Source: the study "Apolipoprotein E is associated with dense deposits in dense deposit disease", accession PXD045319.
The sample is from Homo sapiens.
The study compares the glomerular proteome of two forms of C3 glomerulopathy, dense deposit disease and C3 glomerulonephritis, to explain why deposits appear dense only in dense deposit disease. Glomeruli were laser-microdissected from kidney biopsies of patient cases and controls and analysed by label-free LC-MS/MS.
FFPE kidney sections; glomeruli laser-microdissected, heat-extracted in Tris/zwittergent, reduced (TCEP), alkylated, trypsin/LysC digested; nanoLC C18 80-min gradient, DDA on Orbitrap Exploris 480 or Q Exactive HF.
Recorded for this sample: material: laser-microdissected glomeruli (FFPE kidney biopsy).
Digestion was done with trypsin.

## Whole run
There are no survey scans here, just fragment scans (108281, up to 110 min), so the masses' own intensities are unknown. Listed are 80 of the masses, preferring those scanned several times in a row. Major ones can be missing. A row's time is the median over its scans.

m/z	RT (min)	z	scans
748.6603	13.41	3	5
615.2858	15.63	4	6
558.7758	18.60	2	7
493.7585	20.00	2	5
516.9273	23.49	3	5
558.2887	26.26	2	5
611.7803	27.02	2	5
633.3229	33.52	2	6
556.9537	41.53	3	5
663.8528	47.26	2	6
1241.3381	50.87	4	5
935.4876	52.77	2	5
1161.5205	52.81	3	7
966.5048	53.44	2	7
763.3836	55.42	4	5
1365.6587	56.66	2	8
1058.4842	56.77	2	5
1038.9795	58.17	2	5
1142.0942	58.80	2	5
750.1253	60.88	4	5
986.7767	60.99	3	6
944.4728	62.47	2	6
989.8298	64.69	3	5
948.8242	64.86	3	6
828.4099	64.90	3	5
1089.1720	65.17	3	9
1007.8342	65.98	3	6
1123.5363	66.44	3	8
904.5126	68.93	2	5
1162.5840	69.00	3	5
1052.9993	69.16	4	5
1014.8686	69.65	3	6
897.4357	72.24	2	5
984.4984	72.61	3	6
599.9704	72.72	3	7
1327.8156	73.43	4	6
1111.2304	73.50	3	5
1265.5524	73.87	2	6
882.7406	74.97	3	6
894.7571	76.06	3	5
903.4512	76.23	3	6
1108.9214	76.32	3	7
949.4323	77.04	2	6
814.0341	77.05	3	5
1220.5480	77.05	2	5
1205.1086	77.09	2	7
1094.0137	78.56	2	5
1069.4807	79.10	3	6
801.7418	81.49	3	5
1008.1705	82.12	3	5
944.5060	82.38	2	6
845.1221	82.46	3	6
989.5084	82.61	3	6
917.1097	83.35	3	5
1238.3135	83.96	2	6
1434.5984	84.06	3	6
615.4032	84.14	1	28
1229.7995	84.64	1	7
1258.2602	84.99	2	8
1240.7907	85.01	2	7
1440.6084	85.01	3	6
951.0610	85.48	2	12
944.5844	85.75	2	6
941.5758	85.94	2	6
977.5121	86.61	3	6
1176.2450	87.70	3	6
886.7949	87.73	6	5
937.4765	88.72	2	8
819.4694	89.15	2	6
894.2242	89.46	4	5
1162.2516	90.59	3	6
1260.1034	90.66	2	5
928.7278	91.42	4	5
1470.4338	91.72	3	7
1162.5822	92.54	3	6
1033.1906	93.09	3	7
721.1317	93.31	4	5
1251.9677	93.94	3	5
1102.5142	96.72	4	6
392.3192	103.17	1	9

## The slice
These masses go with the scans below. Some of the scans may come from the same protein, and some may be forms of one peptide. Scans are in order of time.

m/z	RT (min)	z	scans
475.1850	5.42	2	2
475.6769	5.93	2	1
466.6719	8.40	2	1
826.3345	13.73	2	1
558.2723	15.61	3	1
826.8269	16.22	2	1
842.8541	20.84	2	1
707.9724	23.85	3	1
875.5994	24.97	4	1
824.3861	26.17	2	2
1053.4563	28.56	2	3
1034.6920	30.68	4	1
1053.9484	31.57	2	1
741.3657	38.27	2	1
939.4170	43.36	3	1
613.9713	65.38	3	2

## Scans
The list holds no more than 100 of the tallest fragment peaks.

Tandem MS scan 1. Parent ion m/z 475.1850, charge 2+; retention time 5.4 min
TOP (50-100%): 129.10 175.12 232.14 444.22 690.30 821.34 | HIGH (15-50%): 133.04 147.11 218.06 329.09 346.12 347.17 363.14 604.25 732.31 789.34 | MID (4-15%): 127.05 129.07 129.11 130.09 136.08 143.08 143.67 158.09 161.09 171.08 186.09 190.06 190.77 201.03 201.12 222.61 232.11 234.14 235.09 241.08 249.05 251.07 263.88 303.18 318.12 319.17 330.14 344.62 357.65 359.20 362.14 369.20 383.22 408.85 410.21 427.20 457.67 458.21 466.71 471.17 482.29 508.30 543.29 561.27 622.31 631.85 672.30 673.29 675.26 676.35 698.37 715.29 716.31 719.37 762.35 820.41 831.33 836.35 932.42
Ranking:
  C(cam)GQC(cam)PDGR, confident
Source protein: Agrin (AGRN, O00468)
Assigned peaks: 175.12 [y1+], 232.14 [y2+], 347.17 [y3+], 444.22 [y4+], 222.61 [y4++], 604.25 [y5+], 732.31 [y6+], 789.34 [y7+], 218.06 [b2+], 346.12 [b3+], 158.09 [y1-NH3+], 330.14 [y3-NH3+], 427.20 [y4-NH3+], 357.65 [y6-H2O++], 329.09 [b3-NH3+], 133.04 [a1+], 190.06 [a2+], 318.12 [a3+], 186.09 [internal GQ], 129.11 [Imm-R]

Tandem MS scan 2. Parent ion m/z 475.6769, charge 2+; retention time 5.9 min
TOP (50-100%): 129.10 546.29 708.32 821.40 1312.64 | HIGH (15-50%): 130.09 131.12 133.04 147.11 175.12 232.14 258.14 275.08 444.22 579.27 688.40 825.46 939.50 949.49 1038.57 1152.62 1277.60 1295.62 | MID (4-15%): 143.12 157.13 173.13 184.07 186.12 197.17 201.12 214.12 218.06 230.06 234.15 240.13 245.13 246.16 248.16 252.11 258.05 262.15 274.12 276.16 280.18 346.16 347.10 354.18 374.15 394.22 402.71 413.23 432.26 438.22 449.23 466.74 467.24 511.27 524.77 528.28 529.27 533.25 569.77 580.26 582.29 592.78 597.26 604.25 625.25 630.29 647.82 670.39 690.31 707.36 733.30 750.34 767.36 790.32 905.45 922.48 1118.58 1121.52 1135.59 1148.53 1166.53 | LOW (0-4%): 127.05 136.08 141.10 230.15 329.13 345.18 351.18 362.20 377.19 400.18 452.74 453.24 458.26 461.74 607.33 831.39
Relative to scan 1, the neutral mass is about 0.98 Da heavier. Shared peaks include that scan's b2+, y1+, y2+, y4+ and y5+. Moved by the same mass: that scan's b3+ to 347.10, y6+ to 733.30, y7+ to 790.32.
Ranking:
  C(cam)GQ(deam)C(cam)PDGR, fairly confident
Source protein: Agrin (AGRN, O00468)
Assigned peaks: 175.12 [y1+], 232.14 [y2+], 444.22 [y4+], 604.25 [y5+], 733.30 [y6+], 790.32 [y7+], 218.06 [b2+], 347.10 [b3+], 133.04 [a1+]

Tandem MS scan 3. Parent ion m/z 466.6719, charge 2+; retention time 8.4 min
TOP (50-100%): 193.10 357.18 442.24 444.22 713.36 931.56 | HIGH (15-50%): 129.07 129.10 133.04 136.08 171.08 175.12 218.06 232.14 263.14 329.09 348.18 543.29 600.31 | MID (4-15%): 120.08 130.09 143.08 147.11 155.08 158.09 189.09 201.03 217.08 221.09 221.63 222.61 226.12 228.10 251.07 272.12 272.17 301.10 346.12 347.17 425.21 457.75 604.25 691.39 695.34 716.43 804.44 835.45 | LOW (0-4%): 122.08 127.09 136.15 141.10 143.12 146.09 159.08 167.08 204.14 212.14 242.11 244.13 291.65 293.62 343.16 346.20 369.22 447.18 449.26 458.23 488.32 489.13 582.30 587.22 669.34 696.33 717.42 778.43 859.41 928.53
Compared with scan 1, the neutral mass is about 17.03 Da lighter. Shared peaks include scan 1's y1+, y2+, y3+, y4+, y4++ and y5+. Moved by the same mass: scan 1's b2+ to 201.03, b3+ to 329.09.
Ranking:
  C(pyrocam)GQC(cam)PDGR, leaning
Source protein: Agrin (AGRN, O00468), if the peptide is right
Assigned peaks: 175.12 [y1+], 232.14 [y2+], 347.17 [y3+], 444.22 [y4+], 222.61 [y4++], 604.25 [y5+], 201.03 [b2+], 329.09 [b3+], 489.13 [b4+], 158.09 [y1-NH3+], 587.22 [y5-NH3+], 293.62 [y5-H2O++], 301.10 [a3+], 133.04 [Imm-C(cam)]

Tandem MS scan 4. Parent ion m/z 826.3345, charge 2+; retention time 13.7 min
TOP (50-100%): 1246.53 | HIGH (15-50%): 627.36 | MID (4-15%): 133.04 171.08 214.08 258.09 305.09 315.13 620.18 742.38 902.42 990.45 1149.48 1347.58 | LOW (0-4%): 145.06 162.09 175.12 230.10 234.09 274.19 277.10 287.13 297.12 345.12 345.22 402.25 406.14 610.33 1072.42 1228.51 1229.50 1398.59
Ranking:
  SGC(cam)TPC(cam)SC(cam)DPQGAVR, confident
Source protein: Agrin (AGRN, O00468)
Assigned peaks: 175.12 [y1+], 274.19 [y2+], 345.22 [y3+], 402.25 [y4+], 627.36 [y6+], 742.38 [y7+], 902.42 [y8+], 1149.48 [y10+], 1246.53 [y11+], 1347.58 [y12+], 145.06 [b2+], 305.09 [b3+], 406.14 [b4+], 610.33 [y6-NH3+], 1228.51 [y11-H2O+], 1229.50 [y11-NH3+], 277.10 [a3+], 230.10 [internal PC(cam)-CO], 258.09 [internal PC(cam)], 345.12 [internal PC(cam)S], 620.18 [internal PC(cam)SC(cam)D], 133.04 [Imm-C(cam)]

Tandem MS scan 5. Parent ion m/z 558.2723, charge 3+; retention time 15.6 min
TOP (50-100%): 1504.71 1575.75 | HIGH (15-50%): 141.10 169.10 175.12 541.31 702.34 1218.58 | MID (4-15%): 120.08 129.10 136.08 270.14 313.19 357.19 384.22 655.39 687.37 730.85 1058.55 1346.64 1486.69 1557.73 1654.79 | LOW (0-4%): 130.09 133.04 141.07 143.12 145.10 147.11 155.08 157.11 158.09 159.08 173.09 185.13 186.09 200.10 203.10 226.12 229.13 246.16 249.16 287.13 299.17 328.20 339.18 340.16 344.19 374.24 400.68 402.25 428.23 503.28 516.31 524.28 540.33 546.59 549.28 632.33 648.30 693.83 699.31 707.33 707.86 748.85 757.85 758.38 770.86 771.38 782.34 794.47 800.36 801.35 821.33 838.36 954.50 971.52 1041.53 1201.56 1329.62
Ranking:
  PATGQC(cam)SC(cam)RPGVGGLR, confident
Source protein: Agrin (AGRN, O00468)
Assigned peaks: 175.12 [y1+], 402.25 [y4+], 655.39 [y7+], 328.20 [y7++], 971.52 [y9+], 1058.55 [y10+], 1218.58 [y11+], 1346.64 [y12+], 702.34 [y13++], 1504.71 [y14+], 1575.75 [y15+], 169.10 [b2+], 270.14 [b3+], 157.11 [y1-H2O+], 158.09 [y1-NH3+], 541.31 [y6-NH3+], 954.50 [y9-NH3+], 1041.53 [y10-NH3+], 1201.56 [y11-NH3+], 1329.62 [y12-NH3+], 693.83 [y13-NH3++], 1486.69 [y14-H2O+], 1557.73 [y15-H2O+], 141.10 [a2+], 141.07 [internal TG-H2O], 145.10 [internal AT-CO], 155.08 [internal PG], 159.08 [internal TG], 173.09 [internal AT], 186.09 [internal GQ], 287.13 [internal TGQ], 133.04 [Imm-C(cam)]

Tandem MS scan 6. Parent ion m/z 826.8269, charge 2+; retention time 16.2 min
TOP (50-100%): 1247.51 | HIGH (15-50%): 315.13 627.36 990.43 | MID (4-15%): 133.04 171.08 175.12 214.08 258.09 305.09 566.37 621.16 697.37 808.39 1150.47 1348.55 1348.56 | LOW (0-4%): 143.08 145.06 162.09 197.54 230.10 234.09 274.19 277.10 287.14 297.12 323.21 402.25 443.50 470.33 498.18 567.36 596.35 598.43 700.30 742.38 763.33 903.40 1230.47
Ranking: no reliable match

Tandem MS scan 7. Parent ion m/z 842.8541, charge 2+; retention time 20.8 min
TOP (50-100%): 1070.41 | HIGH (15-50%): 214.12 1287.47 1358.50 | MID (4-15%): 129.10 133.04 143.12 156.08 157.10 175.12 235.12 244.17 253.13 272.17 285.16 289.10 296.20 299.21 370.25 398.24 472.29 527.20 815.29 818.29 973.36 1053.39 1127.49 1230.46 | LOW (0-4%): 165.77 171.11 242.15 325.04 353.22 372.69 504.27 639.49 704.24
Ranking:
  GVGLAGC(cam)PSAC(cam)QC(cam)NPH, confident
Source protein: Agrin (AGRN, O00468)
Assigned peaks: 156.08 [y1+], 253.13 [y2+], 527.20 [y4+], 815.29 [y6+], 973.36 [y8+], 1070.41 [y9+], 1230.46 [y10+], 1287.47 [y11+], 1358.50 [y12+], 157.10 [b2+], 214.12 [b3+], 398.24 [b5+], 235.12 [y2-H2O+], 1053.39 [y9-NH3+], 129.10 [a2+], 370.25 [a5+], 143.12 [internal GL-CO], 171.11 [internal GL], 242.15 [internal GLA], 289.10 [internal C(cam)Q], 133.04 [Imm-C(cam)]

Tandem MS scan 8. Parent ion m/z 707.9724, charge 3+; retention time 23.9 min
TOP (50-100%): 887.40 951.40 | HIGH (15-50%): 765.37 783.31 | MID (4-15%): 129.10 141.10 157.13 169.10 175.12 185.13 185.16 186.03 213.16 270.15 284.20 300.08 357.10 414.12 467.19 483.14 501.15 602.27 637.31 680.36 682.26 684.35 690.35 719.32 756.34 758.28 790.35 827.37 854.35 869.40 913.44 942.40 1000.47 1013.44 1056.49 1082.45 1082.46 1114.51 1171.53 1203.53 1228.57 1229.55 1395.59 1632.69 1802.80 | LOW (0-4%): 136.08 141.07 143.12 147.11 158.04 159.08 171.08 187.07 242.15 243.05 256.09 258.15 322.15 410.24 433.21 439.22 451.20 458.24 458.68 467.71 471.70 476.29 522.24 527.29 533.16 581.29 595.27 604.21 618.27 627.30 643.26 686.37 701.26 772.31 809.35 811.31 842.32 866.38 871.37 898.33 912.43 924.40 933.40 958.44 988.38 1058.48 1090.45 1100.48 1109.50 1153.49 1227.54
Ranking:
  ALGPAGC(cam)EADASAPATC(cam)AEM(ox)R, confident
Source protein: Agrin (AGRN, O00468)
Assigned peaks: 175.12 [y1+], 322.15 [y2+], 451.20 [y3+], 522.24 [y4+], 682.26 [y5+], 783.31 [y6+], 854.35 [y7+], 951.40 [y8+], 185.13 [b2+], 242.15 [b3+], 410.24 [b5+], 627.30 [b7+], 756.34 [b8+], 827.37 [b9+], 942.40 [b10+], 1013.44 [b11+], 1100.48 [b12+], 458.24 [y4-CH4SO+], 618.27 [y5-CH4SO+], 719.32 [y6-CH4SO+], 790.35 [y7-CH4SO+], 887.40 [y8-CH4SO+], 933.40 [y8-H2O+], 467.19 [y8-H2O++], 958.44 [y9-CH4SO+], 809.35 [b9-H2O+], 924.40 [b10-H2O+], 1082.46 [b12-H2O+], 1153.49 [b13-H2O+], 157.13 [a2+], 270.15 [internal PAT]

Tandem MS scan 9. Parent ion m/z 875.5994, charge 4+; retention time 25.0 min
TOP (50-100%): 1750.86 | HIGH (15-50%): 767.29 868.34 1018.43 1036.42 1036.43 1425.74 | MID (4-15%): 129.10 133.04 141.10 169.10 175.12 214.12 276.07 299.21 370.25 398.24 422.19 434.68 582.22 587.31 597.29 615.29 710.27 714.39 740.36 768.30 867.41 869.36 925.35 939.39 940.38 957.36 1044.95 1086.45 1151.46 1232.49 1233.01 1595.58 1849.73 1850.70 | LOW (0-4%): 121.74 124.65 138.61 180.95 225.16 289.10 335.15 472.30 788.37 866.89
Ranking:
  GVGLAGC(cam)PSAC(cam)QC(cam)NPHGSYGGTC(cam)DPATGQC(cam)SC(cam)R, fairly confident
Source protein: Agrin (AGRN, O00468)
Assigned peaks: 175.12 [y1+], 335.15 [y2+], 422.19 [y3+], 582.22 [y4+], 710.27 [y5+], 767.29 [y6+], 868.34 [y7+], 434.68 [y7++], 939.39 [y8+], 1036.43 [y9+], 1151.46 [y10+], 214.12 [b3+], 398.24 [b5+], 615.29 [b7+], 1232.49 [b24++], 1018.43 [y9-H2O+], 597.29 [b7-H2O+], 1086.45 [b22-NH3++], 129.10 [a2+], 370.25 [a5+], 141.10 [internal PA-CO], 169.10 [internal PA], 276.07 [internal C(cam)D], 289.10 [internal C(cam)Q], 133.04 [Imm-C(cam)]

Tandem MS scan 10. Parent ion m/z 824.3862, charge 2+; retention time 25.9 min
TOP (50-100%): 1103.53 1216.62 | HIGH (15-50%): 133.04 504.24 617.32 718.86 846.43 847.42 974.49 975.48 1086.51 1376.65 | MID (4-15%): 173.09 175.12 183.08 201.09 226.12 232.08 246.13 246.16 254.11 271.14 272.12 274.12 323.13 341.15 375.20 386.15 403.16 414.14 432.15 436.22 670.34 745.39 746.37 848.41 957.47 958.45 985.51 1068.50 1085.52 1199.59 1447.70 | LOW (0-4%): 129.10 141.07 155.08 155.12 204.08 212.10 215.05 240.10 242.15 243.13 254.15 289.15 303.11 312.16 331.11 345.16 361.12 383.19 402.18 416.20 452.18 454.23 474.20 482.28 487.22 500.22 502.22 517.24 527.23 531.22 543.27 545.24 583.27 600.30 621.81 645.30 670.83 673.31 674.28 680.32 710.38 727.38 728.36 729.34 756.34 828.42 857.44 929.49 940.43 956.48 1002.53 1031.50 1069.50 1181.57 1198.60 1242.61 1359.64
Ranking:
  EAAC(cam)LQ(deam)QTQIEEAR, fairly confident
  EAAC(cam)LQQ(deam)TQIEEAR, doubtful
Localization is not certain.
Source protein: Agrin (AGRN, O00468)
Assigned peaks for the first candidate: 175.12 [y1+], 246.16 [y2+], 375.20 [y3+], 504.24 [y4+], 617.32 [y5+], 745.39 [y6+], 846.43 [y7+], 974.49 [y8+], 1103.53 [y9+], 1216.62 [y10+], 1376.65 [y11+], 1447.70 [y12+], 201.09 [b2+], 272.12 [b3+], 432.15 [b4+], 545.24 [b5+], 674.28 [b6+], 487.22 [y4-NH3+], 600.30 [y5-NH3+], 727.38 [y6-H2O+], 728.36 [y6-NH3+], 828.42 [y7-H2O+], 956.48 [y8-H2O+], 957.47 [y8-NH3+], 1085.52 [y9-H2O+], 1086.51 [y9-NH3+], 543.27 [y9-H2O++], 1198.60 [y10-H2O+], 1199.59 [y10-NH3+], 680.32 [y11-NH3++], 183.08 [b2-H2O+], 254.11 [b3-H2O+], 414.14 [b4-H2O+], 527.23 [b5-H2O+], 173.09 [a2+], 517.24 [a5+], 204.08 [internal AC(cam)-CO], 232.08 [internal AC(cam)], 242.15 [internal QI], 243.13 [internal LQ(deam)], 246.13 [internal C(cam)L-CO], 274.12 [internal C(cam)L], 303.11 [internal AAC(cam)], 345.16 [internal AC(cam)L], 403.16 [internal C(cam)LQ(deam)], 416.20 [internal AAC(cam)L], 474.20 [internal AC(cam)LQ(deam)], 133.04 [Imm-C(cam)]

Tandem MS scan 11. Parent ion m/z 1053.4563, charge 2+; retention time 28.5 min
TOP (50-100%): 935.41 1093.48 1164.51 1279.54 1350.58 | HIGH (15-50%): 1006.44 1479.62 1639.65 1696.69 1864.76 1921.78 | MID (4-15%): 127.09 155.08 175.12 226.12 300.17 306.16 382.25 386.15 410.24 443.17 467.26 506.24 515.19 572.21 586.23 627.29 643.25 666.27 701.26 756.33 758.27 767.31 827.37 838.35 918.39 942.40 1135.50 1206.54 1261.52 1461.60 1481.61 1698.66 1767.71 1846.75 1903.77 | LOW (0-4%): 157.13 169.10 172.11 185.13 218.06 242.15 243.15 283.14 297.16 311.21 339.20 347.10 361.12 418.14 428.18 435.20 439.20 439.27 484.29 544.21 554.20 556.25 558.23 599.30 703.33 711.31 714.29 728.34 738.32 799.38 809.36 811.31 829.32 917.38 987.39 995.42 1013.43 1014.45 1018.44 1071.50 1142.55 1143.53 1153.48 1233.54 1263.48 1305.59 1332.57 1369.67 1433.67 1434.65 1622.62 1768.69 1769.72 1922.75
Against scan 8, this peptide measures about 16.00 Da lighter. The peaks in common include scan 8's b3+, b5+, b7+, b8+, b9+, b10+, b11+ and y1+. Shifted by that mass: that scan's y2+ to 306.16, y3+ to 435.20, y4+ to 506.24, y5+ to 666.27, y6+ to 767.31.
Ranking:
  ALGPAGC(cam)EADASAPATC(cam)AEMR, confident
Source protein: Agrin (AGRN, O00468)
Assigned peaks: 175.12 [y1+], 306.16 [y2+], 435.20 [y3+], 506.24 [y4+], 666.27 [y5+], 767.31 [y6+], 838.35 [y7+], 935.41 [y8+], 1006.44 [y9+], 1093.48 [y10+], 1164.51 [y11+], 1279.54 [y12+], 1350.58 [y13+], 1479.62 [y14+], 1639.65 [y15+], 1696.69 [y16+], 1767.71 [y17+], 1864.76 [y18+], 1921.78 [y19+], 185.13 [b2+], 242.15 [b3+], 339.20 [b4+], 410.24 [b5+], 467.26 [b6+], 627.29 [b7+], 756.33 [b8+], 827.37 [b9+], 942.40 [b10+], 1013.43 [b11+], 918.39 [y8-NH3+], 1261.52 [y12-H2O+], 1332.57 [y13-H2O+], 1461.60 [y14-H2O+], 1622.62 [y15-NH3+], 1846.75 [y18-H2O+], 1903.77 [y19-H2O+], 738.32 [b8-H2O+], 809.36 [b9-H2O+], 995.42 [b11-H2O+], 1153.48 [b13-H2O+], 157.13 [a2+], 311.21 [a4+], 382.25 [a5+], 439.27 [a6+], 599.30 [a7+], 728.34 [a8+], 799.38 [a9+], 127.09 [internal GP-CO], 155.08 [internal GP], 169.10 [internal PA], 218.06 [internal GC(cam)], 226.12 [internal GPA], 283.14 [internal GPAG], 347.10 [internal GC(cam)E], 361.12 [internal C(cam)EA], 386.15 [internal PAGC(cam)], 418.14 [internal AGC(cam)E], 515.19 [internal PAGC(cam)E], 586.23 [internal PAGC(cam)EA]

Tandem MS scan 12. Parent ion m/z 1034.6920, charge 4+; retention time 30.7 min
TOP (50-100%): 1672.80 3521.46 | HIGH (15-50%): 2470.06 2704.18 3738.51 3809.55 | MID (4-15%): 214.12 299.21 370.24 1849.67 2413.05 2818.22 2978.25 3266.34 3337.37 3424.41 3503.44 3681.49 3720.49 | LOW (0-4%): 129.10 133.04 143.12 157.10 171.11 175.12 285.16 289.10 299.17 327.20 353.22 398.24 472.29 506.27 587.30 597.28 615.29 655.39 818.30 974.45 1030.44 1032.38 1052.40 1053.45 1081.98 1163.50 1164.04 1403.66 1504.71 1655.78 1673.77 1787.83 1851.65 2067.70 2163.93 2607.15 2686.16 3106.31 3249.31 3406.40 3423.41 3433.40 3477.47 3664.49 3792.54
Against scan 9, the neutral mass is about 636.37 Da heavier. Recurring here: scan 9's b3+, b5+, b7+ and y1+. Moved by the same mass: scan 9's y6+ to 1403.66 (y13+ here), y7+ to 1504.71 (y14+ here), y9+ to 1672.80 (y16+ here), y10+ to 1787.83 (y17+ here).
Ranking:
  GVGLAGC(cam)PSAC(cam)QC(cam)NPHGSYGGTC(cam)DPATGQC(cam)SC(cam)RPGVGGLR, confident
Source protein: Agrin (AGRN, O00468)
Assigned peaks: 175.12 [y1+], 655.39 [y7+], 1403.66 [y13+], 1504.71 [y14+], 1672.80 [y16+], 1787.83 [y17+], 1081.98 [y21++], 1163.50 [y22++], 2413.05 [y23+], 2470.06 [y24+], 2704.18 [y26+], 2818.22 [y27+], 2978.25 [y28+], 3106.31 [y29+], 3266.34 [y30+], 3337.37 [y31+], 3424.41 [y32+], 3521.46 [y33+], 3681.49 [y34+], 3738.51 [y35+], 3809.55 [y36+], 157.10 [b2+], 214.12 [b3+], 327.20 [b4+], 398.24 [b5+], 615.29 [b7+], 1030.44 [b11+], 1655.78 [y16-NH3+], 2686.16 [y26-H2O+], 3249.31 [y30-NH3+], 3406.40 [y32-H2O+], 3503.44 [y33-H2O+], 3664.49 [y34-NH3+], 3720.49 [y35-H2O+], 3792.54 [y36-NH3+], 597.28 [b7-H2O+], 129.10 [a2+], 299.21 [a4+], 370.24 [a5+], 587.30 [a7+], 143.12 [internal GL-CO], 171.11 [internal GL], 289.10 [internal C(cam)Q], 299.17 [internal GLAG], 133.04 [Imm-C(cam)]

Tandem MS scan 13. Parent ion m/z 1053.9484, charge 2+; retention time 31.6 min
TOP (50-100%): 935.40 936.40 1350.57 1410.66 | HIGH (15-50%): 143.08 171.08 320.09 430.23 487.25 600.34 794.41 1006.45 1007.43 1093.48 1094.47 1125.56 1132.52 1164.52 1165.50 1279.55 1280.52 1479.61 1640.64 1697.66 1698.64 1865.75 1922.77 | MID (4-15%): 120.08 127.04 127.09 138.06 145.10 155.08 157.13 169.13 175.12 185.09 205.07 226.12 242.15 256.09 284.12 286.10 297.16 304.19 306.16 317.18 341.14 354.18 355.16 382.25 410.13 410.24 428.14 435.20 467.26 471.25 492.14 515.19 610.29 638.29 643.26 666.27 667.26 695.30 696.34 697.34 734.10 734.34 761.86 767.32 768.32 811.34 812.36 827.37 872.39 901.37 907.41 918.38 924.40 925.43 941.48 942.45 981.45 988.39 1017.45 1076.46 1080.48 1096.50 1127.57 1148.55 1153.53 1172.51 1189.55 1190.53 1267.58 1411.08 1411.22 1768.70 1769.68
Ranking: no confident match

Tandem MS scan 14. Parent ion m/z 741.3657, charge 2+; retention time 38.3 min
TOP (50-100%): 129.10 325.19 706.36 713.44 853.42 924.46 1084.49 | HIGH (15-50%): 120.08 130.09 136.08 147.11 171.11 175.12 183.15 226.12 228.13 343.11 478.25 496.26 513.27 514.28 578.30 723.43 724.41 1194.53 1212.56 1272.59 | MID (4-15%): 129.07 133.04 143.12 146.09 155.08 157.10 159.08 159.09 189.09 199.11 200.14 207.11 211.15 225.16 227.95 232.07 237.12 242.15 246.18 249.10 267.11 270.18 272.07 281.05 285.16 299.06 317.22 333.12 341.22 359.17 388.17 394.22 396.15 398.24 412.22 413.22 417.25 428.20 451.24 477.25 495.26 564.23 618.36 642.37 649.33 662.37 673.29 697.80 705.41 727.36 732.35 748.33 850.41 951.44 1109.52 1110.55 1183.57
Ranking:
  LGVQC(cam)AFGATC(cam)AVK, confident
Source protein: Agrin (AGRN, O00468)
Assigned peaks: 147.11 [y1+], 246.18 [y2+], 317.22 [y3+], 477.25 [y4+], 578.30 [y5+], 649.33 [y6+], 706.36 [y7+], 853.42 [y8+], 924.46 [y9+], 1084.49 [y10+], 1212.56 [y11+], 171.11 [b2+], 270.18 [b3+], 398.24 [b4+], 129.10 [y1-H2O+], 130.09 [y1-NH3+], 1194.53 [y11-H2O+], 143.12 [a2+], 732.35 [precursor-H2O++], 129.07 [internal GA], 157.10 [internal GV], 200.14 [internal VQ-CO], 228.13 [internal VQ], 232.07 [internal C(cam)A], 285.16 [internal GVQ], 333.12 [internal ATC(cam)], 388.17 [internal VQC(cam)], 120.08 [Imm-F], 133.04 [Imm-C(cam)]

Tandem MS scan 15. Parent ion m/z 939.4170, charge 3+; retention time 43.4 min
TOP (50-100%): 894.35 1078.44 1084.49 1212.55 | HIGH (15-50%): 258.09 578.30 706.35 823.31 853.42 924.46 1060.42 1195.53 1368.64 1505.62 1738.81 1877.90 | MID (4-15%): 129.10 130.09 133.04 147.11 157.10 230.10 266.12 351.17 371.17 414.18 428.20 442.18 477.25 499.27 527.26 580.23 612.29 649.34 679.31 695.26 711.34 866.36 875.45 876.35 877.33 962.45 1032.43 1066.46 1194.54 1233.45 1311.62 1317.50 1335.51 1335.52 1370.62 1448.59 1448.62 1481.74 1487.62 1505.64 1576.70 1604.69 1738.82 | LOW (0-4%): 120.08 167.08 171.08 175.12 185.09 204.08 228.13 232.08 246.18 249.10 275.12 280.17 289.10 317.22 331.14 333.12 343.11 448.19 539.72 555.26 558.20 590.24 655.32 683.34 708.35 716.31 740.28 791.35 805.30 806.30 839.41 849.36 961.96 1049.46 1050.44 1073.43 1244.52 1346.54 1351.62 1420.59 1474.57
Relative to scan 14, the neutral mass is about 1334.51 Da heavier. Shared peaks include scan 14's y4+, y5+, y6+, y7+, y8+, y9+, y10+ and y11+. Moved by the same mass: that scan's b2+ to 1505.62 (b14+ here), b3+ to 1604.69 (b15+ here).
Ranking:
  HQGPC(cam)DQAPSPC(cam)LGVQC(cam)AFGATC(cam)AVK, confident
Source protein: Agrin (AGRN, O00468)
Assigned peaks: 147.11 [y1+], 246.18 [y2+], 317.22 [y3+], 477.25 [y4+], 578.30 [y5+], 649.34 [y6+], 706.35 [y7+], 853.42 [y8+], 924.46 [y9+], 1084.49 [y10+], 1212.55 [y11+], 1311.62 [y12+], 1368.64 [y13+], 1481.74 [y14+], 1738.81 [y16+], 961.96 [y18++], 266.12 [b2+], 580.23 [b5+], 695.26 [b6+], 823.31 [b7+], 894.35 [b8+], 1078.44 [b10+], 539.72 [b10++], 1335.52 [b12+], 1448.62 [b13+], 1505.62 [b14+], 1604.69 [b15+], 129.10 [y1-H2O+], 130.09 [y1-NH3+], 1194.54 [y11-H2O+], 1195.53 [y11-NH3+], 1351.62 [y13-NH3+], 249.10 [b2-NH3+], 805.30 [b7-H2O+], 876.35 [b8-H2O+], 877.33 [b8-NH3+], 1060.42 [b10-H2O+], 1317.50 [b12-H2O+], 1487.62 [b14-H2O+], 866.36 [a8+], 1050.44 [a10+], 1576.70 [a15+], 157.10 [internal GV], 167.08 [internal PS-H2O], 185.09 [internal PS], 204.08 [internal C(cam)A-CO], 228.13 [internal VQ], 230.10 [internal PC(cam)-CO], 232.08 [internal C(cam)A], 258.09 [internal PC(cam)], 289.10 [internal QC(cam)], 331.14 [internal C(cam)LG], 333.12 [internal ATC(cam)], 371.17 [internal PC(cam)L], 428.20 [internal PC(cam)LG], 442.18 [internal PSPC(cam)], 527.26 [internal PC(cam)LGV], 555.26 [internal PSPC(cam)L], 655.32 [internal PC(cam)LGVQ], 120.08 [Imm-F], 133.04 [Imm-C(cam)]

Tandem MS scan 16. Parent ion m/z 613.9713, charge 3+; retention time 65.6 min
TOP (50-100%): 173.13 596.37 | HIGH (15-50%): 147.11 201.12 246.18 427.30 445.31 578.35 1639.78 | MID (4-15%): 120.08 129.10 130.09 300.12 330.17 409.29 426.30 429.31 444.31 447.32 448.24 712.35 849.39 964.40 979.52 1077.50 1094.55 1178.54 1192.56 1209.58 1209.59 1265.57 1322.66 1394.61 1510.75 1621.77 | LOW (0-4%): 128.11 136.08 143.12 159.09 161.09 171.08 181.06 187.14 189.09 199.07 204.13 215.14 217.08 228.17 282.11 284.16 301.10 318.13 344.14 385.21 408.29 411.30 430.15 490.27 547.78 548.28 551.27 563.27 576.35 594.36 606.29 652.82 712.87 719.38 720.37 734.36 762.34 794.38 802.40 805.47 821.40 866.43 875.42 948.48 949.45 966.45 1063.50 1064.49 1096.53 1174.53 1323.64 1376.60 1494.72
Ranking:
  SIESTLDDLFRN(deam)SDVK, confident
Source protein: Agrin (AGRN, O00468)
Assigned peaks: 147.11 [y1+], 246.18 [y2+], 448.24 [y4+], 563.27 [y5+], 866.43 [y7+], 979.52 [y8+], 490.27 [y8++], 1094.55 [y9+], 547.78 [y9++], 1209.58 [y10+], 1322.66 [y11+], 712.35 [y12++], 1510.75 [y13+], 1639.78 [y14+], 201.12 [b2+], 330.17 [b3+], 129.10 [y1-H2O+], 130.09 [y1-NH3+], 228.17 [y2-H2O+], 1192.56 [y10-NH3+], 652.82 [y11-H2O++], 1621.77 [y14-H2O+], 173.13 [a2+], 161.09 [internal ST-CO], 171.08 [internal ST-H2O], 187.14 [internal TL-CO], 189.09 [internal ST], 199.07 [internal ES-H2O], 215.14 [internal TL], 217.08 [internal ES], 300.12 [internal EST-H2O], 318.13 [internal EST], 344.14 [internal LDD], 120.08 [Imm-F]

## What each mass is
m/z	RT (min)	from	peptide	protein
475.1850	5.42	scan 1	C(cam)GQC(cam)PDGR	AGRN
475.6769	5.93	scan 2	C(cam)GQ(deam)C(cam)PDGR	AGRN
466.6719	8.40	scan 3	C(pyrocam)GQC(cam)PDGR (uncertain)	AGRN, if the peptide is right
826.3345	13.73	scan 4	SGC(cam)TPC(cam)SC(cam)DPQGAVR	AGRN
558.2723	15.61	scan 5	PATGQC(cam)SC(cam)RPGVGGLR	AGRN
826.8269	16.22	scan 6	no label	-
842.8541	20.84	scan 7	GVGLAGC(cam)PSAC(cam)QC(cam)NPH	AGRN
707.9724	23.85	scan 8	ALGPAGC(cam)EADASAPATC(cam)AEM(ox)R	AGRN
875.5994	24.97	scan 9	GVGLAGC(cam)PSAC(cam)QC(cam)NPHGSYGGTC(cam)DPATGQC(cam)SC(cam)R	AGRN
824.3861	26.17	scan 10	EAAC(cam)LQ(deam)QTQIEEAR (site uncertain)	AGRN
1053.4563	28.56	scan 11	ALGPAGC(cam)EADASAPATC(cam)AEMR	AGRN
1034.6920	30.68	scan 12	GVGLAGC(cam)PSAC(cam)QC(cam)NPHGSYGGTC(cam)DPATGQC(cam)SC(cam)RPGVGGLR	AGRN
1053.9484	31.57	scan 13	no label	-
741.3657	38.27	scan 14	LGVQC(cam)AFGATC(cam)AVK	AGRN
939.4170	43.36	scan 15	HQGPC(cam)DQAPSPC(cam)LGVQC(cam)AFGATC(cam)AVK	AGRN
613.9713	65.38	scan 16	SIESTLDDLFRN(deam)SDVK	AGRN

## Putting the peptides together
- Scans 1, 2, 4, 5, 7, 8, 9, 10, 11, 12, 14, 15 and 16: 11 peptides of Agrin (AGRN, O00468). These scans cover residues 457-482, 647-660, 783-822, 842-856, 877-905 and 1168-1183 of its 2068 residues. Scan 3 may belong here too.